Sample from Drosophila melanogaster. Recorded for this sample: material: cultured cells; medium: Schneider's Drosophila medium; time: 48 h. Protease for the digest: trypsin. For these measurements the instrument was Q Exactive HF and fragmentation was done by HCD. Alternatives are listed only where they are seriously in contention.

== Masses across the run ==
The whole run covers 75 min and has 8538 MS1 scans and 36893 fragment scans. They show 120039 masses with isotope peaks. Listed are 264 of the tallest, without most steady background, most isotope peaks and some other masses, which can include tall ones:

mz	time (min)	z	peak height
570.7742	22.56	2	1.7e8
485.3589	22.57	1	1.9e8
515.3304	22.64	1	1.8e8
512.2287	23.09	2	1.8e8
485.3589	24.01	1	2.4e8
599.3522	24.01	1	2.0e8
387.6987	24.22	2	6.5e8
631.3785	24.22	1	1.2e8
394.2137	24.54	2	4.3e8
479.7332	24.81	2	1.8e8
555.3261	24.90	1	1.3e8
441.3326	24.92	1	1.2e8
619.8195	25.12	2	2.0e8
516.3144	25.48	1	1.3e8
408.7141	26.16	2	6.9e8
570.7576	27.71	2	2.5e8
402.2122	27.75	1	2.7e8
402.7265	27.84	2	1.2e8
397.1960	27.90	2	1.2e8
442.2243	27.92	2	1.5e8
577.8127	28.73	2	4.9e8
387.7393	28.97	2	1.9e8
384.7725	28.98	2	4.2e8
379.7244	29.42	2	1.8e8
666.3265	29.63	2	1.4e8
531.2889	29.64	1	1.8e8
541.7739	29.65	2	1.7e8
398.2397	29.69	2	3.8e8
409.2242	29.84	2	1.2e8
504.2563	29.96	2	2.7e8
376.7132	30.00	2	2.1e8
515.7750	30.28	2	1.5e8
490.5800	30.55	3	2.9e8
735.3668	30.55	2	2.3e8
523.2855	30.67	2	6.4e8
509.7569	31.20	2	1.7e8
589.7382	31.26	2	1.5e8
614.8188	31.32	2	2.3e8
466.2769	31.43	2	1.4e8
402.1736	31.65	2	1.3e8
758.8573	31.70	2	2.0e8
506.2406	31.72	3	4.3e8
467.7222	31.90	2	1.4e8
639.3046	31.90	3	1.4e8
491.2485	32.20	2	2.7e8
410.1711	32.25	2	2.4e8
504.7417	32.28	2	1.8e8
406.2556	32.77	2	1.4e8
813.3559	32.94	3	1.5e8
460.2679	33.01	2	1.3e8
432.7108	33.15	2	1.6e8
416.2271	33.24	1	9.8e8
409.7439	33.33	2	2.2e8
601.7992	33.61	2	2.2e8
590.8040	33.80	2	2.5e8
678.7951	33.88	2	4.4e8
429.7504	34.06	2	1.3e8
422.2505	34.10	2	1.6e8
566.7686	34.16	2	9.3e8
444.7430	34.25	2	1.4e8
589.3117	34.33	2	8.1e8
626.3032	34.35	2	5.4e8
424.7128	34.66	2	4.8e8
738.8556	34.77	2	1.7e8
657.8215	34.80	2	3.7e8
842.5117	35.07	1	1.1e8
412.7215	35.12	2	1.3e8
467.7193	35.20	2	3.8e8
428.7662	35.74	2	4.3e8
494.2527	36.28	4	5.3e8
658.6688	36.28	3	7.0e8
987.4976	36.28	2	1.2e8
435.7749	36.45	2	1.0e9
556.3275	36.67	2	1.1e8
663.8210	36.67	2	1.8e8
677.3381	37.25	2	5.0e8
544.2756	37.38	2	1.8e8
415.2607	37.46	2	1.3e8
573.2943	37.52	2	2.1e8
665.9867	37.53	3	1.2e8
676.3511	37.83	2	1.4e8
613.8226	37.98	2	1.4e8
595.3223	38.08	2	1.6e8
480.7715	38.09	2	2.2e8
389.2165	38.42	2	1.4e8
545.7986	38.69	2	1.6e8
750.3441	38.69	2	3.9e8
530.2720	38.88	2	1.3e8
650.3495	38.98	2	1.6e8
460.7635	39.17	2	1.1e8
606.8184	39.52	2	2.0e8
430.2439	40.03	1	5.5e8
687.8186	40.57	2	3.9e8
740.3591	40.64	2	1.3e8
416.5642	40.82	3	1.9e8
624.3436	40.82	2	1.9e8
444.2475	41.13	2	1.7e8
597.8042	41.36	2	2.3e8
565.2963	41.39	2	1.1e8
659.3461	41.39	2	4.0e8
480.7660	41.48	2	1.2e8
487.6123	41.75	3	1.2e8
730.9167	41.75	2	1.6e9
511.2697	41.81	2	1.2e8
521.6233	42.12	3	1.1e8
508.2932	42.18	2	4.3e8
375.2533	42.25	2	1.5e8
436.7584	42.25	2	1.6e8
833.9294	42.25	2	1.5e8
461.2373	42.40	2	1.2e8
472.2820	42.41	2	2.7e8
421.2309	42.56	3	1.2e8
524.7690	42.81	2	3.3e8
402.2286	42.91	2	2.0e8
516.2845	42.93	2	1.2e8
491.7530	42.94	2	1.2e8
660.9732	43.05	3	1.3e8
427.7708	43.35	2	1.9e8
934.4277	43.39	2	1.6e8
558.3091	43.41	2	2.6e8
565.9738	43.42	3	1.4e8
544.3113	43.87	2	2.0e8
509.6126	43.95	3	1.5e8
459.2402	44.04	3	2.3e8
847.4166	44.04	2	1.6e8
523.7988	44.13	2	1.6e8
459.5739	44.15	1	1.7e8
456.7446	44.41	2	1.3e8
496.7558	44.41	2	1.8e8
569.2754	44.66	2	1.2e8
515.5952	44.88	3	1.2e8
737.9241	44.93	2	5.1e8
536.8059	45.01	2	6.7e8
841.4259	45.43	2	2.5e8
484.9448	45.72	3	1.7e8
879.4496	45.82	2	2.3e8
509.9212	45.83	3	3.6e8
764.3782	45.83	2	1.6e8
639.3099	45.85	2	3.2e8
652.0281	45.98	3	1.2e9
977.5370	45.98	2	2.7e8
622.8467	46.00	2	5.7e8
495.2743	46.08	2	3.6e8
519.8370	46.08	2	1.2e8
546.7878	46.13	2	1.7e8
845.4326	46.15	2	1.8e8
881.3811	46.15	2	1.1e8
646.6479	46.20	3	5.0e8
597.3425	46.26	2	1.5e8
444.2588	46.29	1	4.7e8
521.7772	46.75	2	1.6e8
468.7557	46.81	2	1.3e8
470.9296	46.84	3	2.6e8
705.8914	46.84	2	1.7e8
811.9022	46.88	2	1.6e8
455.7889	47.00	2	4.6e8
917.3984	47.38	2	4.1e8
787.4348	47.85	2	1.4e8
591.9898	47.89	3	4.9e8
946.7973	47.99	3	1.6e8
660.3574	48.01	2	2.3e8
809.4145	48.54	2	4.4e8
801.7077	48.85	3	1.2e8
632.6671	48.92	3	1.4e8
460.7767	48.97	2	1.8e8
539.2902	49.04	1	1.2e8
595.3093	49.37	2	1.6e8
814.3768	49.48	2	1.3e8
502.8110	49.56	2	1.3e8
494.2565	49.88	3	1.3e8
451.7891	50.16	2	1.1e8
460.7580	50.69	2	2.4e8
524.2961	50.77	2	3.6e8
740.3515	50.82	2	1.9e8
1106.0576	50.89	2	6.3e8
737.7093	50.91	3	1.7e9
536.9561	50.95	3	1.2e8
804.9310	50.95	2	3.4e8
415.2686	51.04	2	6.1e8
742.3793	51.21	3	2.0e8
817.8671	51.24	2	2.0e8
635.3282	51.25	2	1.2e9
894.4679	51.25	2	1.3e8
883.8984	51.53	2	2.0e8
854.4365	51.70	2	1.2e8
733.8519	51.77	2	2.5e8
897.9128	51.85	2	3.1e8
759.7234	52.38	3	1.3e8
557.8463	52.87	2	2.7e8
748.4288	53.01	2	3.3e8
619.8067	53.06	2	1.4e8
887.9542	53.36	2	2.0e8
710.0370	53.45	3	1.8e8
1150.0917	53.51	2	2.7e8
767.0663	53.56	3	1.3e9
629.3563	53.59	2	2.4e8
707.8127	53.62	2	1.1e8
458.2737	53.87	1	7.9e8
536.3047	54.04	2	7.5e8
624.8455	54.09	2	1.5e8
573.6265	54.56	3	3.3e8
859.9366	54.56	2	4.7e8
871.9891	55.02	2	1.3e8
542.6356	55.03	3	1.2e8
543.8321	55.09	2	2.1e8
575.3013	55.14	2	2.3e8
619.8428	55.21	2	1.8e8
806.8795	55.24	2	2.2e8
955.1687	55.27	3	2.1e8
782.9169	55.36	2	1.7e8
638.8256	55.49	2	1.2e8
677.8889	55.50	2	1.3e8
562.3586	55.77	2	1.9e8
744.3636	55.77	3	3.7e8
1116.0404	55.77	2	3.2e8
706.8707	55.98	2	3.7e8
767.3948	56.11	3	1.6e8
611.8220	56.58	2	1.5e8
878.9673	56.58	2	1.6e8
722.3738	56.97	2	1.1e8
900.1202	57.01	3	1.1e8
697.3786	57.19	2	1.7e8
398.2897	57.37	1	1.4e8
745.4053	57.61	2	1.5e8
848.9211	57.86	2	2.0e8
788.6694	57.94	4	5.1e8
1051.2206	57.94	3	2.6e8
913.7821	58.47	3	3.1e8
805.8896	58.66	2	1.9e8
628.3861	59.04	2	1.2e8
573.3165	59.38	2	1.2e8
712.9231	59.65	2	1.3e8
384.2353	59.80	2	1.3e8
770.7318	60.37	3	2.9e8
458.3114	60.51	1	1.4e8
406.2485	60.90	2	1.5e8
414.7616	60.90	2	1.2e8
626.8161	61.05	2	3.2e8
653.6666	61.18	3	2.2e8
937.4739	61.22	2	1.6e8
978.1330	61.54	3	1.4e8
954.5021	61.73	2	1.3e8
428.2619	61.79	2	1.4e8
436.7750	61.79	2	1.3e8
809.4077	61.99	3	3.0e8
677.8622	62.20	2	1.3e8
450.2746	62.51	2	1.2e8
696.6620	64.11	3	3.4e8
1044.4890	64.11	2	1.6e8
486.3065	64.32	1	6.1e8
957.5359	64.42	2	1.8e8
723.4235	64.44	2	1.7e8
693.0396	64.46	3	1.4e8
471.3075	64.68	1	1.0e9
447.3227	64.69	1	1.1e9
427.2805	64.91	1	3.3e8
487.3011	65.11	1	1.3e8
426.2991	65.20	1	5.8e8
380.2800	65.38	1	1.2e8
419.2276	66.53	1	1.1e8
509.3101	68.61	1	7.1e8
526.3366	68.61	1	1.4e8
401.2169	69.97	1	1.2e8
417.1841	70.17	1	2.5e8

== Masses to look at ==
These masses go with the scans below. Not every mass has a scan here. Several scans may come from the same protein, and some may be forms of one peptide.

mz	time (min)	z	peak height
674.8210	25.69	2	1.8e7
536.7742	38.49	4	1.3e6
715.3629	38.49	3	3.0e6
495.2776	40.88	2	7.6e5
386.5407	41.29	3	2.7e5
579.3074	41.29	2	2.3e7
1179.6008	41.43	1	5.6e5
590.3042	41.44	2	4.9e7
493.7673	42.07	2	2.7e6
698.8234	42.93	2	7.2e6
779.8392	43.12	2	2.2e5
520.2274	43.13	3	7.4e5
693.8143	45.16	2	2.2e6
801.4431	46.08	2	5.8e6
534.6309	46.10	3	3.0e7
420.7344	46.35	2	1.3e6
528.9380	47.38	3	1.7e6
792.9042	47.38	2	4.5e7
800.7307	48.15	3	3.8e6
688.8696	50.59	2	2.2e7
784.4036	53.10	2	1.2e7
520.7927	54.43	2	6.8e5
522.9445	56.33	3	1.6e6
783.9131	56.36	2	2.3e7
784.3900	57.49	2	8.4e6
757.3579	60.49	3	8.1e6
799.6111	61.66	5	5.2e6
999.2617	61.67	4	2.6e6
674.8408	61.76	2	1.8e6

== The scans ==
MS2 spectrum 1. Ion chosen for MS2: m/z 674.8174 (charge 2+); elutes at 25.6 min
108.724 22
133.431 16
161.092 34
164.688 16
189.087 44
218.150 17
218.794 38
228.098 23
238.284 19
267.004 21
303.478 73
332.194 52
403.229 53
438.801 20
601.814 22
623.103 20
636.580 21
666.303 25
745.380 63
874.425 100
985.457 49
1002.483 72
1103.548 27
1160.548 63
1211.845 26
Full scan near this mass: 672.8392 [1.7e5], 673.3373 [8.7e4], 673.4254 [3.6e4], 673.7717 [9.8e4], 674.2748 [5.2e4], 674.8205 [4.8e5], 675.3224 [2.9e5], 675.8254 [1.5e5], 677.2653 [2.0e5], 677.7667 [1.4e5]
Candidate: TSGTQEDNLANAK [high, 90%]
Source protein: Fimbrin (Fim, O61604)
Matched peaks: 161.092 (a2), 189.087 (b2), 218.150 (y2), 228.098 (b3-H2O), 332.194 (y3), 403.229 (y4), 666.303 (prec-NH3(2+)), 745.380 (y7), 874.425 (y8), 985.457 (y9-NH3), 1002.483 (y9), 1103.548 (y10), 1160.548 (y11)

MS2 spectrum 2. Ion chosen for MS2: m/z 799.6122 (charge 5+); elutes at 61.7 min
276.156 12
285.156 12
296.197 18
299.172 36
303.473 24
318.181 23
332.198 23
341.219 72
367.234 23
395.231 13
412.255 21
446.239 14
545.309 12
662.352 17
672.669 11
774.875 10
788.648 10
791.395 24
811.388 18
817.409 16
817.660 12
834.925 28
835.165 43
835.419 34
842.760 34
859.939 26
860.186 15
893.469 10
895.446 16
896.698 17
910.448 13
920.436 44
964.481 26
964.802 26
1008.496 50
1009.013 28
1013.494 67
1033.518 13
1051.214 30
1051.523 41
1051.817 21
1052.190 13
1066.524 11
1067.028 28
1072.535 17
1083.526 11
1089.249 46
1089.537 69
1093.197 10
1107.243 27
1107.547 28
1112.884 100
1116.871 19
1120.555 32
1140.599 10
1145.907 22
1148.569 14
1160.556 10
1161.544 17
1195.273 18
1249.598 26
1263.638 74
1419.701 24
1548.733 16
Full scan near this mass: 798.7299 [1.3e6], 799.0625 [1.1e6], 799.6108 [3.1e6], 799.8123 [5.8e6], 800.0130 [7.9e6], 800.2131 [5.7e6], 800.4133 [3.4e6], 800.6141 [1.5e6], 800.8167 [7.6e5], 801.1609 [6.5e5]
Candidate: LNLAFVANLFNNHPGLDKPEQIEGLESIEETREEK [very high, 99%]
Source protein: Fimbrin (Fim, O61604)
Matched peaks: 276.156 (y2), 285.156 (internal VAN), 299.172 (internal NLA), 318.181 (internal AFV), 332.198 (internal LAF), 341.219 (b3), 395.231 (b4-NH3), 412.255 (b4), 446.239 (internal NLAF), 662.352 (y5), 672.669 (y17(3+)), 774.875 (y13(2+)), 791.395 (y6), 842.760 (y22(3+)), 895.446 (y15(2+)), 920.436 (y7), 964.481 (y25(3+)), 1008.496 (y17(2+)), 1013.494 (y26(3+)), 1033.518 (y8), 1072.535 (y18(2+)), 1112.884 (y29(3+)), 1120.555 (y9), 1145.907 (y30(3+)), 1249.598 (y10), 1263.638 (y22(2+)), 1419.701 (y12), 1548.733 (y13)

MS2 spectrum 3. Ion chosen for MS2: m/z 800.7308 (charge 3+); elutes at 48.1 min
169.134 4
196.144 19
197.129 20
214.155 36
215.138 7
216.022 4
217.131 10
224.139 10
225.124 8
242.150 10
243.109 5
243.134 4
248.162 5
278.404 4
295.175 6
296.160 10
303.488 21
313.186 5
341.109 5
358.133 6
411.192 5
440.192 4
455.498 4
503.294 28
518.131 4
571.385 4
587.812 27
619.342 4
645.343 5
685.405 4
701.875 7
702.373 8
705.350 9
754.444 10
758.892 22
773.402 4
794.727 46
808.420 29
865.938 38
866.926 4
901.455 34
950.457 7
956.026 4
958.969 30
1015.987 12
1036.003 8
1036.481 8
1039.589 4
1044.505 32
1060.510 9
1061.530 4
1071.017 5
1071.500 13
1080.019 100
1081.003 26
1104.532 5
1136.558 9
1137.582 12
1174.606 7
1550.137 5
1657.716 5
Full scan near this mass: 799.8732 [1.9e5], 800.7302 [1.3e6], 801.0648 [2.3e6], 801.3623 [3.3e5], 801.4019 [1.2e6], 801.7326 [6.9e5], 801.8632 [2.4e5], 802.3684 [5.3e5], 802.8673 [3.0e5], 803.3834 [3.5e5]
Candidate: QIAGNDADVNLDALRESDLQSR [very high, 99%]
Source protein: Fimbrin (Fim, O61604)
Matched peaks: 214.155 (a2), 224.139 (b2-H2O), 225.124 (b2-NH3), 242.150 (b2), 243.109 (internal AGN), 295.175 (b3-H2O), 296.160 (b3-NH3), 313.186 (b3), 358.133 (internal AGND), 503.294 (y4), 587.812 (y10(2+)), 701.875 (y12(2+)), 702.373 (y12(2+) M+1), 705.350 (y6), 758.892 (y13(2+)), 794.727 (prec-H2O(3+)), 808.420 (y14(2+)), 865.938 (y15(2+)), 901.455 (y16(2+)), 950.457 (y17-NH3(2+)), 958.969 (y17(2+)), 1015.987 (y18(2+)), 1036.003 (y19-NH3(2+)), 1044.505 (y19(2+)), 1071.017 (y20-H2O(2+)), 1071.500 (y20-NH3(2+)), 1080.019 (y20(2+)), 1104.532 (b21-H2O(2+)), 1136.558 (y21(2+)), 1174.606 (y10)

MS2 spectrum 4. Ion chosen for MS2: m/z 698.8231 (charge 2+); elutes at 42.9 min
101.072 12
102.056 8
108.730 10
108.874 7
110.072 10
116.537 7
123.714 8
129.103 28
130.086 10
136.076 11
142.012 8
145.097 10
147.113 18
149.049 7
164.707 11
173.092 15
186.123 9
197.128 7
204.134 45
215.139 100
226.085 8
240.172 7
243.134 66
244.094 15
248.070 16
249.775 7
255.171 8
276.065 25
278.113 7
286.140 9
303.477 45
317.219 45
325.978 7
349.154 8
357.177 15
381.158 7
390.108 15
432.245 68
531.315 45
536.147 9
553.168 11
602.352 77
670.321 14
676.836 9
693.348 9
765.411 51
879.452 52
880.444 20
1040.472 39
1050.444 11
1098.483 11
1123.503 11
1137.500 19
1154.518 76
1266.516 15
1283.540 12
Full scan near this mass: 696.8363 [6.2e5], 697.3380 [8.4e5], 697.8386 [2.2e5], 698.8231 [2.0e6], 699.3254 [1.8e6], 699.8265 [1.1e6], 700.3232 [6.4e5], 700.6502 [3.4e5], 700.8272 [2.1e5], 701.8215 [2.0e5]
Candidate: LENC[+58.0055]NYAVDLGK [high, 90%]
Source protein: Fimbrin (Fim, O61604)
Matched peaks: 102.056 (imm(E)), 129.103 (y1-H2O), 130.086 (y1-NH3), 136.076 (imm(Y)), 147.113 (y1), 186.123 (y2-H2O), 204.134 (y2), 215.139 (a2), 243.134 (b2), 244.094 (internal EN), 248.070 (internal NC[+58.0055]-CO), 276.065 (internal NC[+58.0055]), 278.113 (internal NY), 286.140 (internal AVD), 317.219 (y3), 349.154 (internal NYA), 357.177 (b3), 390.108 (internal NC[+58.0055]N), 432.245 (y4), 531.315 (y5), 553.168 (internal NC[+58.0055]NY), 602.352 (y6), 765.411 (y7), 879.452 (y8), 1040.472 (y9), 1137.500 (y10-NH3), 1154.518 (y10)

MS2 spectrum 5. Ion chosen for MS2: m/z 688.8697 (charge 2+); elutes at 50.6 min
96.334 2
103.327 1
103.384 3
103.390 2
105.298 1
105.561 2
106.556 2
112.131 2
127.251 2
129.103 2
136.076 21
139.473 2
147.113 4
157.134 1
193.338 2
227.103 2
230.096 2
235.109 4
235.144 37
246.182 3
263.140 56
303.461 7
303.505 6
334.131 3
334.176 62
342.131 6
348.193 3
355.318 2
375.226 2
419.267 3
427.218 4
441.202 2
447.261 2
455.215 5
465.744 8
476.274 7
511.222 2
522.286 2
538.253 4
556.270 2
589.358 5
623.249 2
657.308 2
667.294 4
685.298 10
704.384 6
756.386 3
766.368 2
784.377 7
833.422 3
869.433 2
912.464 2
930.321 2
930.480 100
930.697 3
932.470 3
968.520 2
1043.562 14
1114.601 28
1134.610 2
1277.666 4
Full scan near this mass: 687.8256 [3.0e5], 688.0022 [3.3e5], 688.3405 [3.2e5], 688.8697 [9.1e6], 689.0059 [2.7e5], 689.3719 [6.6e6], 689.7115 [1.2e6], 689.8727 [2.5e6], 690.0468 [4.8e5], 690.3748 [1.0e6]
Candidate: VYALPEDITEVK [very high, 99%]
Source protein: Fimbrin (Fim, O61604)
Matched peaks: 129.103 (y1-H2O), 136.076 (imm(Y)), 147.113 (y1), 227.103 (internal PE), 235.109 (internal YA), 235.144 (a2), 246.182 (y2), 263.140 (b2), 334.176 (b3), 342.131 (internal PED), 348.193 (internal YAL), 375.226 (y3), 419.267 (a4), 447.261 (b4), 455.215 (internal LPED), 465.744 (y8(2+)), 476.274 (y4), 522.286 (y9(2+)), 589.358 (y5), 704.384 (y6), 833.422 (y7), 912.464 (y8-H2O), 930.480 (y8), 1043.562 (y9), 1114.601 (y10), 1277.666 (y11)

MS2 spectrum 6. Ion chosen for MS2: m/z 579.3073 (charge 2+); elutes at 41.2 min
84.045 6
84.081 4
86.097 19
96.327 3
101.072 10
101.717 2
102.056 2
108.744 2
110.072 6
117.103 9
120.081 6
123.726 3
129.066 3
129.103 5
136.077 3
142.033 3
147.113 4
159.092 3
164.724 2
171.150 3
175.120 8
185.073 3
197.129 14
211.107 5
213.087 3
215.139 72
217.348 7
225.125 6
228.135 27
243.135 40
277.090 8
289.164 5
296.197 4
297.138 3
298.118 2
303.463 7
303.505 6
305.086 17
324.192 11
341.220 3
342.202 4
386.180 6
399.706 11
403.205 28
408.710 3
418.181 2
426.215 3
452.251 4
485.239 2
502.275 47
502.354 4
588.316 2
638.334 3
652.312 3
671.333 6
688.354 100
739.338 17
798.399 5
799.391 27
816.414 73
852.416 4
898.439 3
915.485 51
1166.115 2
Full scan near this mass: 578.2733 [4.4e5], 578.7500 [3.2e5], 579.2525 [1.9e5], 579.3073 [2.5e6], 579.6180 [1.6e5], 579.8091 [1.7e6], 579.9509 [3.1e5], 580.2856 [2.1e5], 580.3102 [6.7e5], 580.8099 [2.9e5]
Candidate: EIVQWVNNR [very high, 99%]
Source protein: Fimbrin (Fim, O61604)
Matched peaks: 84.045 (imm(E-H2O)), 86.097 (imm(L/I)), 101.072 (imm(Q)), 102.056 (a1), 159.092 (imm(W)), 175.120 (y1), 215.139 (a2), 225.125 (b2-H2O), 228.135 (internal VQ), 243.135 (b2), 289.164 (y2), 324.192 (b3-H2O), 341.220 (internal IVQ), 342.202 (b3), 386.180 (y3-NH3), 403.205 (y3), 408.710 (y6(2+)), 452.251 (b4-H2O), 502.275 (y4), 638.334 (b5-H2O), 671.333 (y5-NH3), 688.354 (y5), 799.391 (y6-NH3), 816.414 (y6), 915.485 (y7)

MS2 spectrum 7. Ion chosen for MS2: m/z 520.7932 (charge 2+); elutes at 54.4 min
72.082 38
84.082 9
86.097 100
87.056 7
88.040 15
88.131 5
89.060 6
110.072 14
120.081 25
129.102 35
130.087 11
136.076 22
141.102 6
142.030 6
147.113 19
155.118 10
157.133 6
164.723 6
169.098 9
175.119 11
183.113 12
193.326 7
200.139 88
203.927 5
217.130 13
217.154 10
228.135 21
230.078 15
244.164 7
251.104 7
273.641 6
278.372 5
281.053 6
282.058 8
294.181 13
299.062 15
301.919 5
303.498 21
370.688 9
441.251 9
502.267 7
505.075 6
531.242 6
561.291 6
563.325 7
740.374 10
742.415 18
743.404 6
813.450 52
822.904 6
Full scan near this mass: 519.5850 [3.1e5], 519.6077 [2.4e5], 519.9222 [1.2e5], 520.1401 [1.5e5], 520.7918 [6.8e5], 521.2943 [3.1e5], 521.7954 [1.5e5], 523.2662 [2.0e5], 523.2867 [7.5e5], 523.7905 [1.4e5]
Candidate: NIASLTFFK [very high, 98%]
Source protein: E3 ubiquitin-protein ligase UBR1 (Ubr1, Q9VX91)
Matched peaks: 84.082 (imm(K-NH3)), 86.097 (imm(L/I)), 87.056 (a1), 120.081 (imm(F)), 129.102 (y1-H2O), 130.087 (y1-NH3), 147.113 (y1), 200.139 (a2), 228.135 (b2), 294.181 (y2), 441.251 (y3), 742.415 (y6), 813.450 (y7)

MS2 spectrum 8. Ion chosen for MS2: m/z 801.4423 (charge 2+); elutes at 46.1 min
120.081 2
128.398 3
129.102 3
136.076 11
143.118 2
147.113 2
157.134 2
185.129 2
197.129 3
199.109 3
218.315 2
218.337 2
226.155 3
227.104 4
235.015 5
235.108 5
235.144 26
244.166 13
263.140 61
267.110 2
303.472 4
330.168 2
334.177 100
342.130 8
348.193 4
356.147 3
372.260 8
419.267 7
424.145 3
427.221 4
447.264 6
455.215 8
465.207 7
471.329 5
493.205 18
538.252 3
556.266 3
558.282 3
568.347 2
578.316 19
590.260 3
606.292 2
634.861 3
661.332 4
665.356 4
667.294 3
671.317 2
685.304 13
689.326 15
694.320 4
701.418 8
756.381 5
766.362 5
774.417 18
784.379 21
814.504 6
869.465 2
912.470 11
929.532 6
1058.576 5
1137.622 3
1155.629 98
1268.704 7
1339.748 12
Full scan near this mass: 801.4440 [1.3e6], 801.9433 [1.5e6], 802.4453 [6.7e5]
Relative to scan 5, the neutral mass is about 225.15 Da heavier. The peaks in common include scan 5's b2, b3, b4 and y1. Moved by the same mass: scan 5's y2 to 471.329 (y4 here), y4 to 701.418 (y6 here), y5 to 814.504 (y7 here), y6 to 929.532 (y8 here), y7 to 1058.576 (y9 here).
Candidate: VYALPEDITEVKPK [very high, 99%]
Source protein: Fimbrin (Fim, O61604)
Matched peaks: 129.102 (y1-H2O), 136.076 (imm(Y)), 147.113 (y1), 157.134 (internal AL-CO), 185.129 (internal AL), 199.109 (internal PE-CO), 226.155 (y2-H2O), 227.104 (internal PE), 235.108 (internal YA), 235.144 (a2), 244.166 (y2), 263.140 (b2), 330.168 (internal DIT), 334.177 (b3), 342.130 (internal PED), 348.193 (internal YAL), 372.260 (y3), 419.267 (a4), 447.264 (b4), 455.215 (internal LPED), 471.329 (y4), 556.266 (internal PEDIT), 578.316 (y10(2+)), 634.861 (y11(2+)), 685.304 (internal PEDITE), 701.418 (y6), 814.504 (y7), 929.532 (y8), 1058.576 (y9), 1137.622 (y10-H2O), 1155.629 (y10), 1268.704 (y11), 1339.748 (y12)

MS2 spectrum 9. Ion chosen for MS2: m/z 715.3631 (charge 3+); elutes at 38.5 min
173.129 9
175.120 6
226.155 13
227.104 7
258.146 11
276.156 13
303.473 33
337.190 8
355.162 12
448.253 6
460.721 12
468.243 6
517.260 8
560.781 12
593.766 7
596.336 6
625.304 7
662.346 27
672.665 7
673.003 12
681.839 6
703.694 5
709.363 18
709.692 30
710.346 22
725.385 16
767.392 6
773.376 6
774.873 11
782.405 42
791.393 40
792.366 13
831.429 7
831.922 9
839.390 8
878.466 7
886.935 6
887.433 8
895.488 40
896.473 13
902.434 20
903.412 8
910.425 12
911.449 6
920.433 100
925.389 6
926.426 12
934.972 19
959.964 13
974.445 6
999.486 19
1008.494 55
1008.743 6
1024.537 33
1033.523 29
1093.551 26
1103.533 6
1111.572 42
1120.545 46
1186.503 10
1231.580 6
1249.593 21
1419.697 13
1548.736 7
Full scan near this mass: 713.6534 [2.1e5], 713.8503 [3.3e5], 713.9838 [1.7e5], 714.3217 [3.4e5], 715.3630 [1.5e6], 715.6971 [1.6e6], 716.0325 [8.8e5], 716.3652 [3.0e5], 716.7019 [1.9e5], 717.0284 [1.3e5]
Compared with scan 2, the neutral mass is about 1849.96 Da lighter. Recurring here: scan 2's y8, y9, y10, y12, y13, y13(2+), y17(2+) and y17(3+).
Candidate: KPEQIEGLESIEETREEK [very high, 99%]
Source protein: Fimbrin (Fim, O61604)
Matched peaks: 226.155 (b2), 227.104 (internal PE), 258.146 (y2-H2O), 276.156 (y2), 337.190 (b3-H2O), 355.162 (internal PEQ), 448.253 (b8(2+)), 460.721 (y7(2+)), 468.243 (internal PEQI), 517.260 (y8(2+)), 560.781 (y9(2+)), 596.336 (b5), 625.304 (y10(2+)), 662.346 (y5), 672.665 (y17(3+)), 673.003 (y17(3+) M+1), 681.839 (y11(2+)), 709.363 (prec-H2O(3+)), 709.692 (prec-NH3(3+)), 710.346 (y12(2+)), 725.385 (b6), 773.376 (y6-H2O), 774.873 (y13(2+)), 782.405 (b7), 791.393 (y6), 831.429 (y14(2+)), 878.466 (b8-NH3), 886.935 (y15-NH3(2+)), 887.433 (y15-NH3(2+) M+1), 895.488 (b8), 902.434 (y7-H2O), 903.412 (y7-NH3), 920.433 (y7), 934.972 (b16(2+)), 959.964 (y16(2+)), 999.486 (b17(2+)), 1008.494 (y17(2+)), 1024.537 (b9), 1033.523 (y8), 1093.551 (b10-H2O), 1103.533 (y9-NH3), 1111.572 (b10), 1120.545 (y9), 1231.580 (y10-H2O), 1249.593 (y10), 1419.697 (y12), 1548.736 (y13)

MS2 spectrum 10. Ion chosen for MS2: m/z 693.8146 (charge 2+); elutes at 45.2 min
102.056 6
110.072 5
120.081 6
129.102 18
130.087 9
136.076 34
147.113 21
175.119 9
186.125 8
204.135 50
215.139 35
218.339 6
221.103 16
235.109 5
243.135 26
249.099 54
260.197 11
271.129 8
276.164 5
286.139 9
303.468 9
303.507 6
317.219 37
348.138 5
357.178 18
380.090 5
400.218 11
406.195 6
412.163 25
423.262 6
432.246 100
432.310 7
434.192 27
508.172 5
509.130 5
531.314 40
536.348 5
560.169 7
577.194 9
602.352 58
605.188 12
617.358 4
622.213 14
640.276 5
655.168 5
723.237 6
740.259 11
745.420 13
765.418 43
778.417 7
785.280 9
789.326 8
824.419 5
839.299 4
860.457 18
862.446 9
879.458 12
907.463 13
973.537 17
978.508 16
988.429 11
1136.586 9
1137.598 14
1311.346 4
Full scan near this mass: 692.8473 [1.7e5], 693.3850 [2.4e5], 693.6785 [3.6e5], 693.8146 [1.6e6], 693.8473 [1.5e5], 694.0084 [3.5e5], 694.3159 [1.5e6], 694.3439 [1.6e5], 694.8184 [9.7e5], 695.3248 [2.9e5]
Candidate: LENC[+47.9847]NYAVDLGK [low, 40%]
Source protein: Fimbrin (Fim, O61604), if the peptide is right
Matched peaks: 102.056 (imm(E)), 129.102 (y1-H2O), 130.087 (y1-NH3), 136.076 (imm(Y)), 147.113 (y1), 186.125 (y2-H2O), 204.135 (y2), 215.139 (a2), 235.109 (internal YA), 243.135 (b2), 286.139 (internal AVD), 317.219 (y3), 357.178 (b3), 380.090 (internal NC[+47.9847]N), 432.246 (y4), 508.172 (b4), 509.130 (internal ENC[+47.9847]N), 531.314 (y5), 602.352 (y6), 605.188 (b5-NH3), 622.213 (b5), 765.418 (y7), 785.280 (b6), 879.458 (y8)

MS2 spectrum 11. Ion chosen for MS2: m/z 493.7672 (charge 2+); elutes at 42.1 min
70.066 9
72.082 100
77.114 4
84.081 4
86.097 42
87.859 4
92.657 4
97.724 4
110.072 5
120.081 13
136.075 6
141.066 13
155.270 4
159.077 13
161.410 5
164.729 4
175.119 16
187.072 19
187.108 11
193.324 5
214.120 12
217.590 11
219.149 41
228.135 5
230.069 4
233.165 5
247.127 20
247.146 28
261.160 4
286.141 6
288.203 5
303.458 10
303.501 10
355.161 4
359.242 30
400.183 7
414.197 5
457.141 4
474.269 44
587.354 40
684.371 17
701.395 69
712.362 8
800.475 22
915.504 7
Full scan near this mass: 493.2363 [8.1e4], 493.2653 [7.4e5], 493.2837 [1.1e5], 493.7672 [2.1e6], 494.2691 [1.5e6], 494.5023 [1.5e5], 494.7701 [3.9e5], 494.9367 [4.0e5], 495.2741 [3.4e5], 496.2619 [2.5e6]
Candidate: ADVNLDALR [very high, 99%]
Source protein: Fimbrin (Fim, O61604)
Matched peaks: 72.082 (imm(V)), 86.097 (imm(L/I)), 159.077 (a2), 175.119 (y1), 187.072 (b2), 214.120 (internal VN), 228.135 (internal NL), 286.141 (b3), 288.203 (y2), 359.242 (y3), 400.183 (b4), 414.197 (internal NLDA), 474.269 (y4), 587.354 (y5), 684.371 (y6-NH3), 701.395 (y6), 800.475 (y7), 915.504 (y8)

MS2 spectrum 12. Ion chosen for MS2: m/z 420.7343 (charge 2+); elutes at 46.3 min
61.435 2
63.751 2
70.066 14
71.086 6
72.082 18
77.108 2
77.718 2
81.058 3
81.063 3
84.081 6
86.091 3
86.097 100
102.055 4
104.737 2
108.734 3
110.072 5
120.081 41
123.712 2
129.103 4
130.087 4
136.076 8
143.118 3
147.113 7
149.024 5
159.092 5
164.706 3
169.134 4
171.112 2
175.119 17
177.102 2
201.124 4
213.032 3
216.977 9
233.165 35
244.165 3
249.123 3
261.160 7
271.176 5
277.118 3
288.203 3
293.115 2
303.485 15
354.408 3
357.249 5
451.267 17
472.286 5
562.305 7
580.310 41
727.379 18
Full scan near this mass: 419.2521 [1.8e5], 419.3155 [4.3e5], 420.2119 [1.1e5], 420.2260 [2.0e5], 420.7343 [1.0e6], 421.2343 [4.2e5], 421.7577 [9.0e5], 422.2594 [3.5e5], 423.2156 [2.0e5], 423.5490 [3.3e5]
Candidate: no peptide assigned

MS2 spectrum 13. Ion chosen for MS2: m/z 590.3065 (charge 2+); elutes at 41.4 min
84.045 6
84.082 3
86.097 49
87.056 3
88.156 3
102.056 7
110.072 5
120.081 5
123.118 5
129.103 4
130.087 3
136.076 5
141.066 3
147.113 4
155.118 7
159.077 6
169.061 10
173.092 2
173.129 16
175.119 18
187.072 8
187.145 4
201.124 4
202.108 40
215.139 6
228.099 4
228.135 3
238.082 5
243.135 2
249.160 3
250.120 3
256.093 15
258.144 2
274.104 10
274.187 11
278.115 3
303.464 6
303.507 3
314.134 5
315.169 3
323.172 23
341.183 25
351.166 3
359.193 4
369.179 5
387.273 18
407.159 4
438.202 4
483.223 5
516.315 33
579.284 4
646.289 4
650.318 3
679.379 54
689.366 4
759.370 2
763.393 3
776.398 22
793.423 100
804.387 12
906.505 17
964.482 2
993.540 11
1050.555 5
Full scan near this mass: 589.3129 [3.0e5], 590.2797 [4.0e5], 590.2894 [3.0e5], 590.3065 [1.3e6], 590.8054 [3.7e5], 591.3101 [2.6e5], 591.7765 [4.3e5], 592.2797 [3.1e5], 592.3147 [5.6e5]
Candidate: EGSINYELVR [very high, 99%]
Source protein: Fimbrin (Fim, O61604)
Matched peaks: 84.045 (imm(E-H2O)), 86.097 (imm(L/I)), 87.056 (imm(N)), 102.056 (a1), 136.076 (imm(Y)), 159.077 (a2), 169.061 (b2-H2O), 173.129 (internal SI-CO), 175.119 (y1), 187.072 (b2), 201.124 (internal SI), 215.139 (internal EL-CO), 228.135 (internal IN), 243.135 (internal EL), 250.120 (internal NY-CO), 256.093 (b3-H2O), 258.144 (internal GSI), 274.104 (b3), 274.187 (y2), 278.115 (internal NY), 315.169 (internal SIN), 369.179 (b4-H2O), 387.273 (y3), 407.159 (internal NYE), 483.223 (b5-H2O), 516.315 (y4), 646.289 (b6-H2O), 679.379 (y5), 776.398 (y6-NH3), 793.423 (y6), 906.505 (y7), 993.540 (y8), 1050.555 (y9)

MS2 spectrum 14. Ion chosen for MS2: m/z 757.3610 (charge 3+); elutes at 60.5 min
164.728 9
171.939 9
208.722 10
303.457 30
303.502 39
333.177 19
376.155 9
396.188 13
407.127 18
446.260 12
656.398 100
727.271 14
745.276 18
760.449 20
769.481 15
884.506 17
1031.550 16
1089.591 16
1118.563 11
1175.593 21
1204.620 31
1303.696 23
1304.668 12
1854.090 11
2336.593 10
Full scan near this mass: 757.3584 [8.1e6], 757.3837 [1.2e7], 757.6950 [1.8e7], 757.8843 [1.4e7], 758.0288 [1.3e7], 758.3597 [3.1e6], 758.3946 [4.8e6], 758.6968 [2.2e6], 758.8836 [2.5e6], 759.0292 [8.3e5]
Candidate: C[+58.0055]TNFQSDIVDSEIYSHLLK [low, 60%]
Source protein: Fimbrin (Fim, O61604), if the peptide is right
Matched peaks: 760.449 (y6), 1089.591 (y9), 1204.620 (y10), 1303.696 (y11)

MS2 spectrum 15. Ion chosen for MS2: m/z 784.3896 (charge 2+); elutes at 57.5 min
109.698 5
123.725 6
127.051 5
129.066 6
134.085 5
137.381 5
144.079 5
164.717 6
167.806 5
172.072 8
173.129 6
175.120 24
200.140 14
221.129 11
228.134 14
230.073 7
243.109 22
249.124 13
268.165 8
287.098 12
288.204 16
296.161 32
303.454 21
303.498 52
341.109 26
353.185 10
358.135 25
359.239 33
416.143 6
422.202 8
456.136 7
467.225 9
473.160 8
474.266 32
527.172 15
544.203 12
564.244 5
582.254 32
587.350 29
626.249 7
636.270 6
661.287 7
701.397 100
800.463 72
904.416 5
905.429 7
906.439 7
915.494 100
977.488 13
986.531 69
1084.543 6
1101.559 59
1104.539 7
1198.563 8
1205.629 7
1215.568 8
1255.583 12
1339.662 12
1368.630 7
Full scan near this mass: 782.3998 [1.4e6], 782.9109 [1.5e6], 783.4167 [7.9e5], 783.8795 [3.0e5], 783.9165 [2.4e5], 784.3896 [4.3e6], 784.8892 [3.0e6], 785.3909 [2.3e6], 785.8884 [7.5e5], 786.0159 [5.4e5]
Against scan 11, the neutral mass is about 581.24 Da heavier. Recurring here: that scan's y1, y2, y3, y4, y5, y6, y7 and y8.
Candidate: (pyro)-QIAGNDADVNLDALR [very high, 99%]
Source protein: Fimbrin (Fim, O61604)
Matched peaks: 129.066 (internal AG), 172.072 (internal GN), 175.120 (y1), 200.140 (internal NL-CO), 228.134 (internal NL), 243.109 (internal AGN), 268.165 (a3), 287.098 (internal GND), 288.204 (y2), 296.161 (b3), 353.185 (b4), 358.135 (internal AGND), 359.239 (y3), 416.143 (internal NDAD), 467.225 (b5), 474.266 (y4), 564.244 (b6-H2O), 582.254 (b6), 587.350 (y5), 636.270 (b7-NH3), 701.397 (y6), 800.463 (y7), 915.494 (y8), 986.531 (y9), 1101.559 (y10), 1198.563 (y11-NH3), 1255.583 (y12-NH3)

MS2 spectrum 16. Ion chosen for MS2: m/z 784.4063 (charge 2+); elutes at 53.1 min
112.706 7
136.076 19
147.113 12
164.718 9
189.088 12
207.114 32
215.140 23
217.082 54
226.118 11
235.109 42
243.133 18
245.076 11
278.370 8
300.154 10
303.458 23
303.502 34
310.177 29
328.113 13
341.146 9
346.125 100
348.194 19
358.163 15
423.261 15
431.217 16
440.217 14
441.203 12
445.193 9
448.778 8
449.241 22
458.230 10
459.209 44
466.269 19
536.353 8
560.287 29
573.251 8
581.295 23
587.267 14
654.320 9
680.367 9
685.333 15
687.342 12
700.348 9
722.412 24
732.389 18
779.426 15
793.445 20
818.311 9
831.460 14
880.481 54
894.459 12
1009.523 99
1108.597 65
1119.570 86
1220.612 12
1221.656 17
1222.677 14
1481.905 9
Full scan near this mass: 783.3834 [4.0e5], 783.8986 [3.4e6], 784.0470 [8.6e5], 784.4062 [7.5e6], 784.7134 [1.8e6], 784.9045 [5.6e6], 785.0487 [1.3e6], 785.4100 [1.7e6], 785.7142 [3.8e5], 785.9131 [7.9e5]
Candidate: SFLTPQDVVN(deam)GVYK [very high, 99%]
Source protein: Fimbrin (Fim, O61604)
Matched peaks: 136.076 (imm(Y)), 147.113 (y1), 207.114 (a2), 235.109 (b2), 310.177 (y2), 341.146 (internal PQD), 348.194 (b3), 440.217 (internal PQDV), 449.241 (b4), 466.269 (y4), 560.287 (y10(2+)), 581.295 (y5), 680.367 (y6), 779.426 (y7), 894.459 (y8), 1119.570 (y10), 1220.612 (y11)

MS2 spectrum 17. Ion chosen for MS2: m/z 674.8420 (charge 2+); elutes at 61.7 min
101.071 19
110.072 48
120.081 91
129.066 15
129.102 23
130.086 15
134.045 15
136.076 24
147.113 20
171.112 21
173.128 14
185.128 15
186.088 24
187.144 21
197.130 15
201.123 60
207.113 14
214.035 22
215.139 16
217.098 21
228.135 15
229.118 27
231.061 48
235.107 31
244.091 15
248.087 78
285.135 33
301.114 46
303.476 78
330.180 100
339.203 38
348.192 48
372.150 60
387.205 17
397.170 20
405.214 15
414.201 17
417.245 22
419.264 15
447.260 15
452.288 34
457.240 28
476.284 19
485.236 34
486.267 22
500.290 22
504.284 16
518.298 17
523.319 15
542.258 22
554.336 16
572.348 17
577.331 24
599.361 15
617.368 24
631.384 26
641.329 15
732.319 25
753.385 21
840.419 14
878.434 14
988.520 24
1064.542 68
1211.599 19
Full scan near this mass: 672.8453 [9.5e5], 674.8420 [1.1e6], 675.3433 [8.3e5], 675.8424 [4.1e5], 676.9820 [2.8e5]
Candidate: FSLVGIAGQDLND [very high, 99%]
Source protein: Fimbrin (Fim, O61604)
Matched peaks: 101.071 (imm(Q)), 120.081 (imm(F)), 134.045 (y1), 207.113 (a2), 217.098 (b2-H2O), 231.061 (y2-NH3), 235.107 (b2), 248.087 (y2), 301.114 (internal GQD), 330.180 (b3-H2O), 348.192 (b3), 372.150 (internal AGQD), 414.201 (internal GQDL), 419.264 (a4), 447.260 (b4), 476.284 (a5), 486.267 (b5-H2O), 504.284 (b5), 599.361 (b6-H2O), 617.368 (b6), 732.319 (y7), 988.520 (b10)

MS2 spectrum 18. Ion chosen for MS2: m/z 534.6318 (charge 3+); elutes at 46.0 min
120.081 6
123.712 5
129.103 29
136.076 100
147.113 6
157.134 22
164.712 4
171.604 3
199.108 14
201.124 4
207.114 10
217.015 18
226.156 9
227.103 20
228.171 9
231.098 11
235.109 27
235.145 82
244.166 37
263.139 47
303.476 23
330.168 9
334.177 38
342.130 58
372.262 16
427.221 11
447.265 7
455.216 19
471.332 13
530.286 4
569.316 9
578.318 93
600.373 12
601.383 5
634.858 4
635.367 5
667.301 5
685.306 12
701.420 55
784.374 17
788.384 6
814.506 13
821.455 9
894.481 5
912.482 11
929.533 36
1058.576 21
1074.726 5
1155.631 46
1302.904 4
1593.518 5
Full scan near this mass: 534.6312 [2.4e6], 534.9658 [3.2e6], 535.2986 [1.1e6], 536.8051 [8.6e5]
Same neutral mass as scan 8, at another charge and at about the same time. The peaks in common include scan 8's y4, y6, y7, y8, y9, y10, y10(2+) and y11(2+).
Candidate: VYALPEDITEVKPK [very high, 99%]
Source protein: Fimbrin (Fim, O61604)
Matched peaks: 129.103 (y1-H2O), 136.076 (imm(Y)), 147.113 (y1), 199.108 (internal PE-CO), 207.114 (internal YA-CO), 226.156 (y2-H2O), 227.103 (internal PE), 228.171 (internal VK), 231.098 (internal TE), 235.109 (internal YA), 235.145 (a2), 244.166 (y2), 263.139 (b2), 330.168 (internal DIT), 334.177 (b3), 342.130 (internal PED), 372.262 (y3), 447.265 (b4), 455.216 (internal LPED), 471.332 (y4), 569.316 (y10-H2O(2+)), 578.318 (y10(2+)), 600.373 (y5), 634.858 (y11(2+)), 685.306 (internal PEDITE), 701.420 (y6), 788.384 (b7), 814.506 (y7), 929.533 (y8), 1058.576 (y9), 1155.631 (y10)

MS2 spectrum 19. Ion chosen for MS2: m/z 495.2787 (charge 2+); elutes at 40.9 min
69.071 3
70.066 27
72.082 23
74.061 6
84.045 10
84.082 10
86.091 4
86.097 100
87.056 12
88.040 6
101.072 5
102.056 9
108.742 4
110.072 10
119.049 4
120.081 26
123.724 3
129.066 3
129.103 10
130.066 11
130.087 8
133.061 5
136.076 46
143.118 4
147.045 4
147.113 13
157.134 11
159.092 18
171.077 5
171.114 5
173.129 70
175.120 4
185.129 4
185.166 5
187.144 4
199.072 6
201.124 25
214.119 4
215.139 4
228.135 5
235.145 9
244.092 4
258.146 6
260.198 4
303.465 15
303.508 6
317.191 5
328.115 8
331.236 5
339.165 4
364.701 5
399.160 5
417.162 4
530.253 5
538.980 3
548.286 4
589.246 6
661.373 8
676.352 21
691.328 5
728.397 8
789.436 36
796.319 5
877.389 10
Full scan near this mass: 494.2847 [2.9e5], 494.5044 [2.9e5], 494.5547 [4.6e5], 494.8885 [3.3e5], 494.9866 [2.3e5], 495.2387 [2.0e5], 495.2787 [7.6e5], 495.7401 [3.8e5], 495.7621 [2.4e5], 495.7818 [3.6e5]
Candidate: SILSEEALK [moderate, 80%]
Source protein: Vacuolar protein sorting-associated protein 16B (Vps16B, Q9VAG4), if the peptide is right
Matched peaks: 84.045 (imm(E-H2O)), 84.082 (imm(K-NH3)), 86.097 (imm(L/I)), 102.056 (imm(E)), 129.103 (y1-H2O), 130.087 (y1-NH3), 147.113 (y1), 173.129 (a2), 201.124 (b2), 260.198 (y2), 331.236 (y3), 417.162 (internal SEEA), 676.352 (y6), 789.436 (y7)

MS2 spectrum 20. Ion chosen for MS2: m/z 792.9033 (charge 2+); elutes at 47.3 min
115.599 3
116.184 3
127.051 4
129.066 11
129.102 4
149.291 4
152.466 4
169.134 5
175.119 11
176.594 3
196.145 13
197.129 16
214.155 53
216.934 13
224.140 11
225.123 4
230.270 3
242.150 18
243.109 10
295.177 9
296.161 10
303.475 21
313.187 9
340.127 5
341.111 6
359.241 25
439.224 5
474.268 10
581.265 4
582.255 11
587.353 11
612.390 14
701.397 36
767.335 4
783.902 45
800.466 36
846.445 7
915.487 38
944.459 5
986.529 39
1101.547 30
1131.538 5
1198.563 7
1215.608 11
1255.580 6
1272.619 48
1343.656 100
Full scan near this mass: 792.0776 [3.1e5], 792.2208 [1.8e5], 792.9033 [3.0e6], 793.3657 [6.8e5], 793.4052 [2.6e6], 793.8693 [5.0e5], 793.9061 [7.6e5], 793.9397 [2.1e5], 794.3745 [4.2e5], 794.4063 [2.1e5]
Against scan 15, this peptide measures about 17.03 Da heavier. Recurring here: that scan's y3, y4, y5, y6, y7, y8, y9 and y10. Moved by the same mass: that scan's b3 to 313.187.
Candidate: QIAGNDADVNLDALR [very high, 99%]
Source protein: Fimbrin (Fim, O61604)
Matched peaks: 129.066 (internal AG), 175.119 (y1), 214.155 (a2), 224.140 (b2-H2O), 225.123 (b2-NH3), 242.150 (b2), 243.109 (internal AGN), 295.177 (b3-H2O), 296.161 (b3-NH3), 313.187 (b3), 359.241 (y3), 474.268 (y4), 581.265 (b6-H2O), 582.255 (b6-NH3), 587.353 (y5), 701.397 (y6), 767.335 (b8-H2O), 783.902 (prec-H2O(2+)), 800.466 (y7), 915.487 (y8), 986.529 (y9), 1101.547 (y10), 1198.563 (y11-NH3), 1215.608 (y11), 1272.619 (y12), 1343.656 (y13)

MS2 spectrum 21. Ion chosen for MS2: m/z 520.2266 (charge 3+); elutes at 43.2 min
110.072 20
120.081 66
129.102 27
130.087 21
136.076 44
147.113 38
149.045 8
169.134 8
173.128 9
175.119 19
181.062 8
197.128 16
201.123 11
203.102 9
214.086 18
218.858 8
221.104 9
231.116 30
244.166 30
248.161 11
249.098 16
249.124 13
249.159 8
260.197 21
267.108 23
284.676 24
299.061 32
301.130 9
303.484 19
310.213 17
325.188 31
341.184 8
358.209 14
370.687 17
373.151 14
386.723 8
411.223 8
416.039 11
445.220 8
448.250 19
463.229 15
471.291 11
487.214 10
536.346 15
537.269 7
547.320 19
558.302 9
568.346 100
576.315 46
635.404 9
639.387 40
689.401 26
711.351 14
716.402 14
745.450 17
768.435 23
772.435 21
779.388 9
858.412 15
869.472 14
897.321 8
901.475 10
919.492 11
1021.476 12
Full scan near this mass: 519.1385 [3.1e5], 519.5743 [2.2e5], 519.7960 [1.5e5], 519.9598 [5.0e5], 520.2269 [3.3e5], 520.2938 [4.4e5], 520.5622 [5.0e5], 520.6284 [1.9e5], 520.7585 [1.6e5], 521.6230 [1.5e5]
Candidate: EFNM(ox)YFYHYTK [high, 90%]
Source protein: E3 ubiquitin-protein ligase UBR1 (Ubr1, Q9VX91)
Matched peaks: 110.072 (imm(H)), 120.081 (imm(F)), 129.102 (y1-H2O), 130.087 (y1-NH3), 136.076 (imm(Y)), 147.113 (y1), 248.161 (y2), 249.124 (a2), 373.151 (b3-H2O), 411.223 (y3), 711.351 (y5), 858.412 (y6), 1021.476 (y7)

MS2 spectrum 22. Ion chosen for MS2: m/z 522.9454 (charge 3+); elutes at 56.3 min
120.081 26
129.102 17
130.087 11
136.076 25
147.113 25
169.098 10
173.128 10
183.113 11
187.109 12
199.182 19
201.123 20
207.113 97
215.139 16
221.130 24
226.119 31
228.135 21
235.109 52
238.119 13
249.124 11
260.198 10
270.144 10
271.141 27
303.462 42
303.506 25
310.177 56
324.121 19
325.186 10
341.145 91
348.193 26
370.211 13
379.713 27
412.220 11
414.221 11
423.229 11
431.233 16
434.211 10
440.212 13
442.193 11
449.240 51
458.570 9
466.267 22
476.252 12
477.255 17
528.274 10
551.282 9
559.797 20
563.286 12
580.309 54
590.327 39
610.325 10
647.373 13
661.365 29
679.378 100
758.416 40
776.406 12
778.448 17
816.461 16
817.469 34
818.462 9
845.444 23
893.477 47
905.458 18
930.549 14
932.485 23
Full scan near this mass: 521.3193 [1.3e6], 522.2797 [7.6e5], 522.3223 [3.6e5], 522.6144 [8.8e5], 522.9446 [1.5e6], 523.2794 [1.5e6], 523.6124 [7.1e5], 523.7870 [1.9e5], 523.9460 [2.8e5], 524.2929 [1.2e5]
Against scan 16, the neutral mass is about 0.98 Da lighter. Shared peaks include scan 16's b2, b3, b4, y1, y2 and y4. Shifted by that mass, divided by the ion's charge: that scan's y5 to 580.309, y6 to 679.378, y7 to 778.448, y8 to 893.477, y10(2+) to 559.797.
Candidate: SFLTPQDVVNGVYK [very high, 99%]
Source protein: Fimbrin (Fim, O61604)
Matched peaks: 120.081 (imm(F)), 129.102 (y1-H2O), 130.087 (y1-NH3), 136.076 (imm(Y)), 147.113 (y1), 207.113 (a2), 215.139 (internal LT), 226.119 (internal PQ), 235.109 (b2), 271.141 (internal VNG), 310.177 (y2), 341.145 (internal PQD), 348.193 (b3), 370.211 (internal VVNG), 431.233 (b4-H2O), 440.212 (internal PQDV), 442.193 (internal TPQD), 449.240 (b4), 466.267 (y4), 551.282 (y10-NH3(2+)), 559.797 (y10(2+)), 563.286 (y5-NH3), 580.309 (y5), 610.325 (y11(2+)), 679.378 (y6), 778.448 (y7), 893.477 (y8)
Likely also present: LSSPATLNSR/2 at m/z 523.29, with 201.123 (b2), 590.327 (y5), 661.365 (y6), 758.416 (y7), 845.444 (y8), 932.485 (y9)

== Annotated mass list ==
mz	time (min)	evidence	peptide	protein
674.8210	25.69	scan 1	TSGTQEDNLANAK	Fim
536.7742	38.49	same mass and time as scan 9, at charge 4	KPEQIEGLESIEETREEK	Fim
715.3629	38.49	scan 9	KPEQIEGLESIEETREEK	Fim
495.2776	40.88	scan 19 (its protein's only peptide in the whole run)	SILSEEALK (uncertain)	Vps16B, if the peptide is right (rests on one peptide)
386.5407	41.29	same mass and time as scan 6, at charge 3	EIVQWVNNR	Fim
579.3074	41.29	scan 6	EIVQWVNNR	Fim
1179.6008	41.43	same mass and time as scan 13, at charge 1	EGSINYELVR	Fim
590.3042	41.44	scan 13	EGSINYELVR	Fim
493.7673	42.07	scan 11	ADVNLDALR	Fim
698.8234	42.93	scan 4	LENC[+58.0055]NYAVDLGK	Fim
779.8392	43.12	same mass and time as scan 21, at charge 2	EFNM(ox)YFYHYTK	Ubr1
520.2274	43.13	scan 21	EFNM(ox)YFYHYTK	Ubr1
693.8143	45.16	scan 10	LENC[+47.9847]NYAVDLGK (only a guess)	Fim, if the peptide is right
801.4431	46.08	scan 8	VYALPEDITEVKPK	Fim
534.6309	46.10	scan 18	VYALPEDITEVKPK	Fim
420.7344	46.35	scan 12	unknown	-
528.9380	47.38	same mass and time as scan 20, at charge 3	QIAGNDADVNLDALR	Fim
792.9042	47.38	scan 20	QIAGNDADVNLDALR	Fim
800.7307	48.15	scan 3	QIAGNDADVNLDALRESDLQSR	Fim
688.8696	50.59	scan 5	VYALPEDITEVK	Fim
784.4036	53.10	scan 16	SFLTPQDVVN(deam)GVYK	Fim
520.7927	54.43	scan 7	NIASLTFFK	Ubr1
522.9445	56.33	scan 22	SFLTPQDVVNGVYK	Fim
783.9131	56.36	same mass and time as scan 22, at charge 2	SFLTPQDVVNGVYK	Fim
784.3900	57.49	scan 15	(pyro)-QIAGNDADVNLDALR	Fim
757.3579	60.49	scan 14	C[+58.0055]TNFQSDIVDSEIYSHLLK (uncertain)	Fim, if the peptide is right
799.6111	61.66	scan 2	LNLAFVANLFNNHPGLDKPEQIEGLESIEETREEK	Fim
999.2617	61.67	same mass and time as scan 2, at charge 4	LNLAFVANLFNNHPGLDKPEQIEGLESIEETREEK	Fim
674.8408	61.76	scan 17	FSLVGIAGQDLND	Fim

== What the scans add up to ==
- Scans 1, 2, 3, 4, 5, 6, 8, 9, 11, 13, 15, 16, 17, 18, 20 and 22: 13 peptides of Fimbrin (Fim, O61604). These scans cover residues 311-332, 347-395, 454-465, 469-481, 517-525, 558-580 and 593-606 of its 640 residues. Scans 10 and 14 may belong here too.
- Scans 7 and 21: 2 peptides of E3 ubiquitin-protein ligase UBR1 (Ubr1, Q9VX91). These scans cover residues 479-487 and 859-869 of its 1824 residues.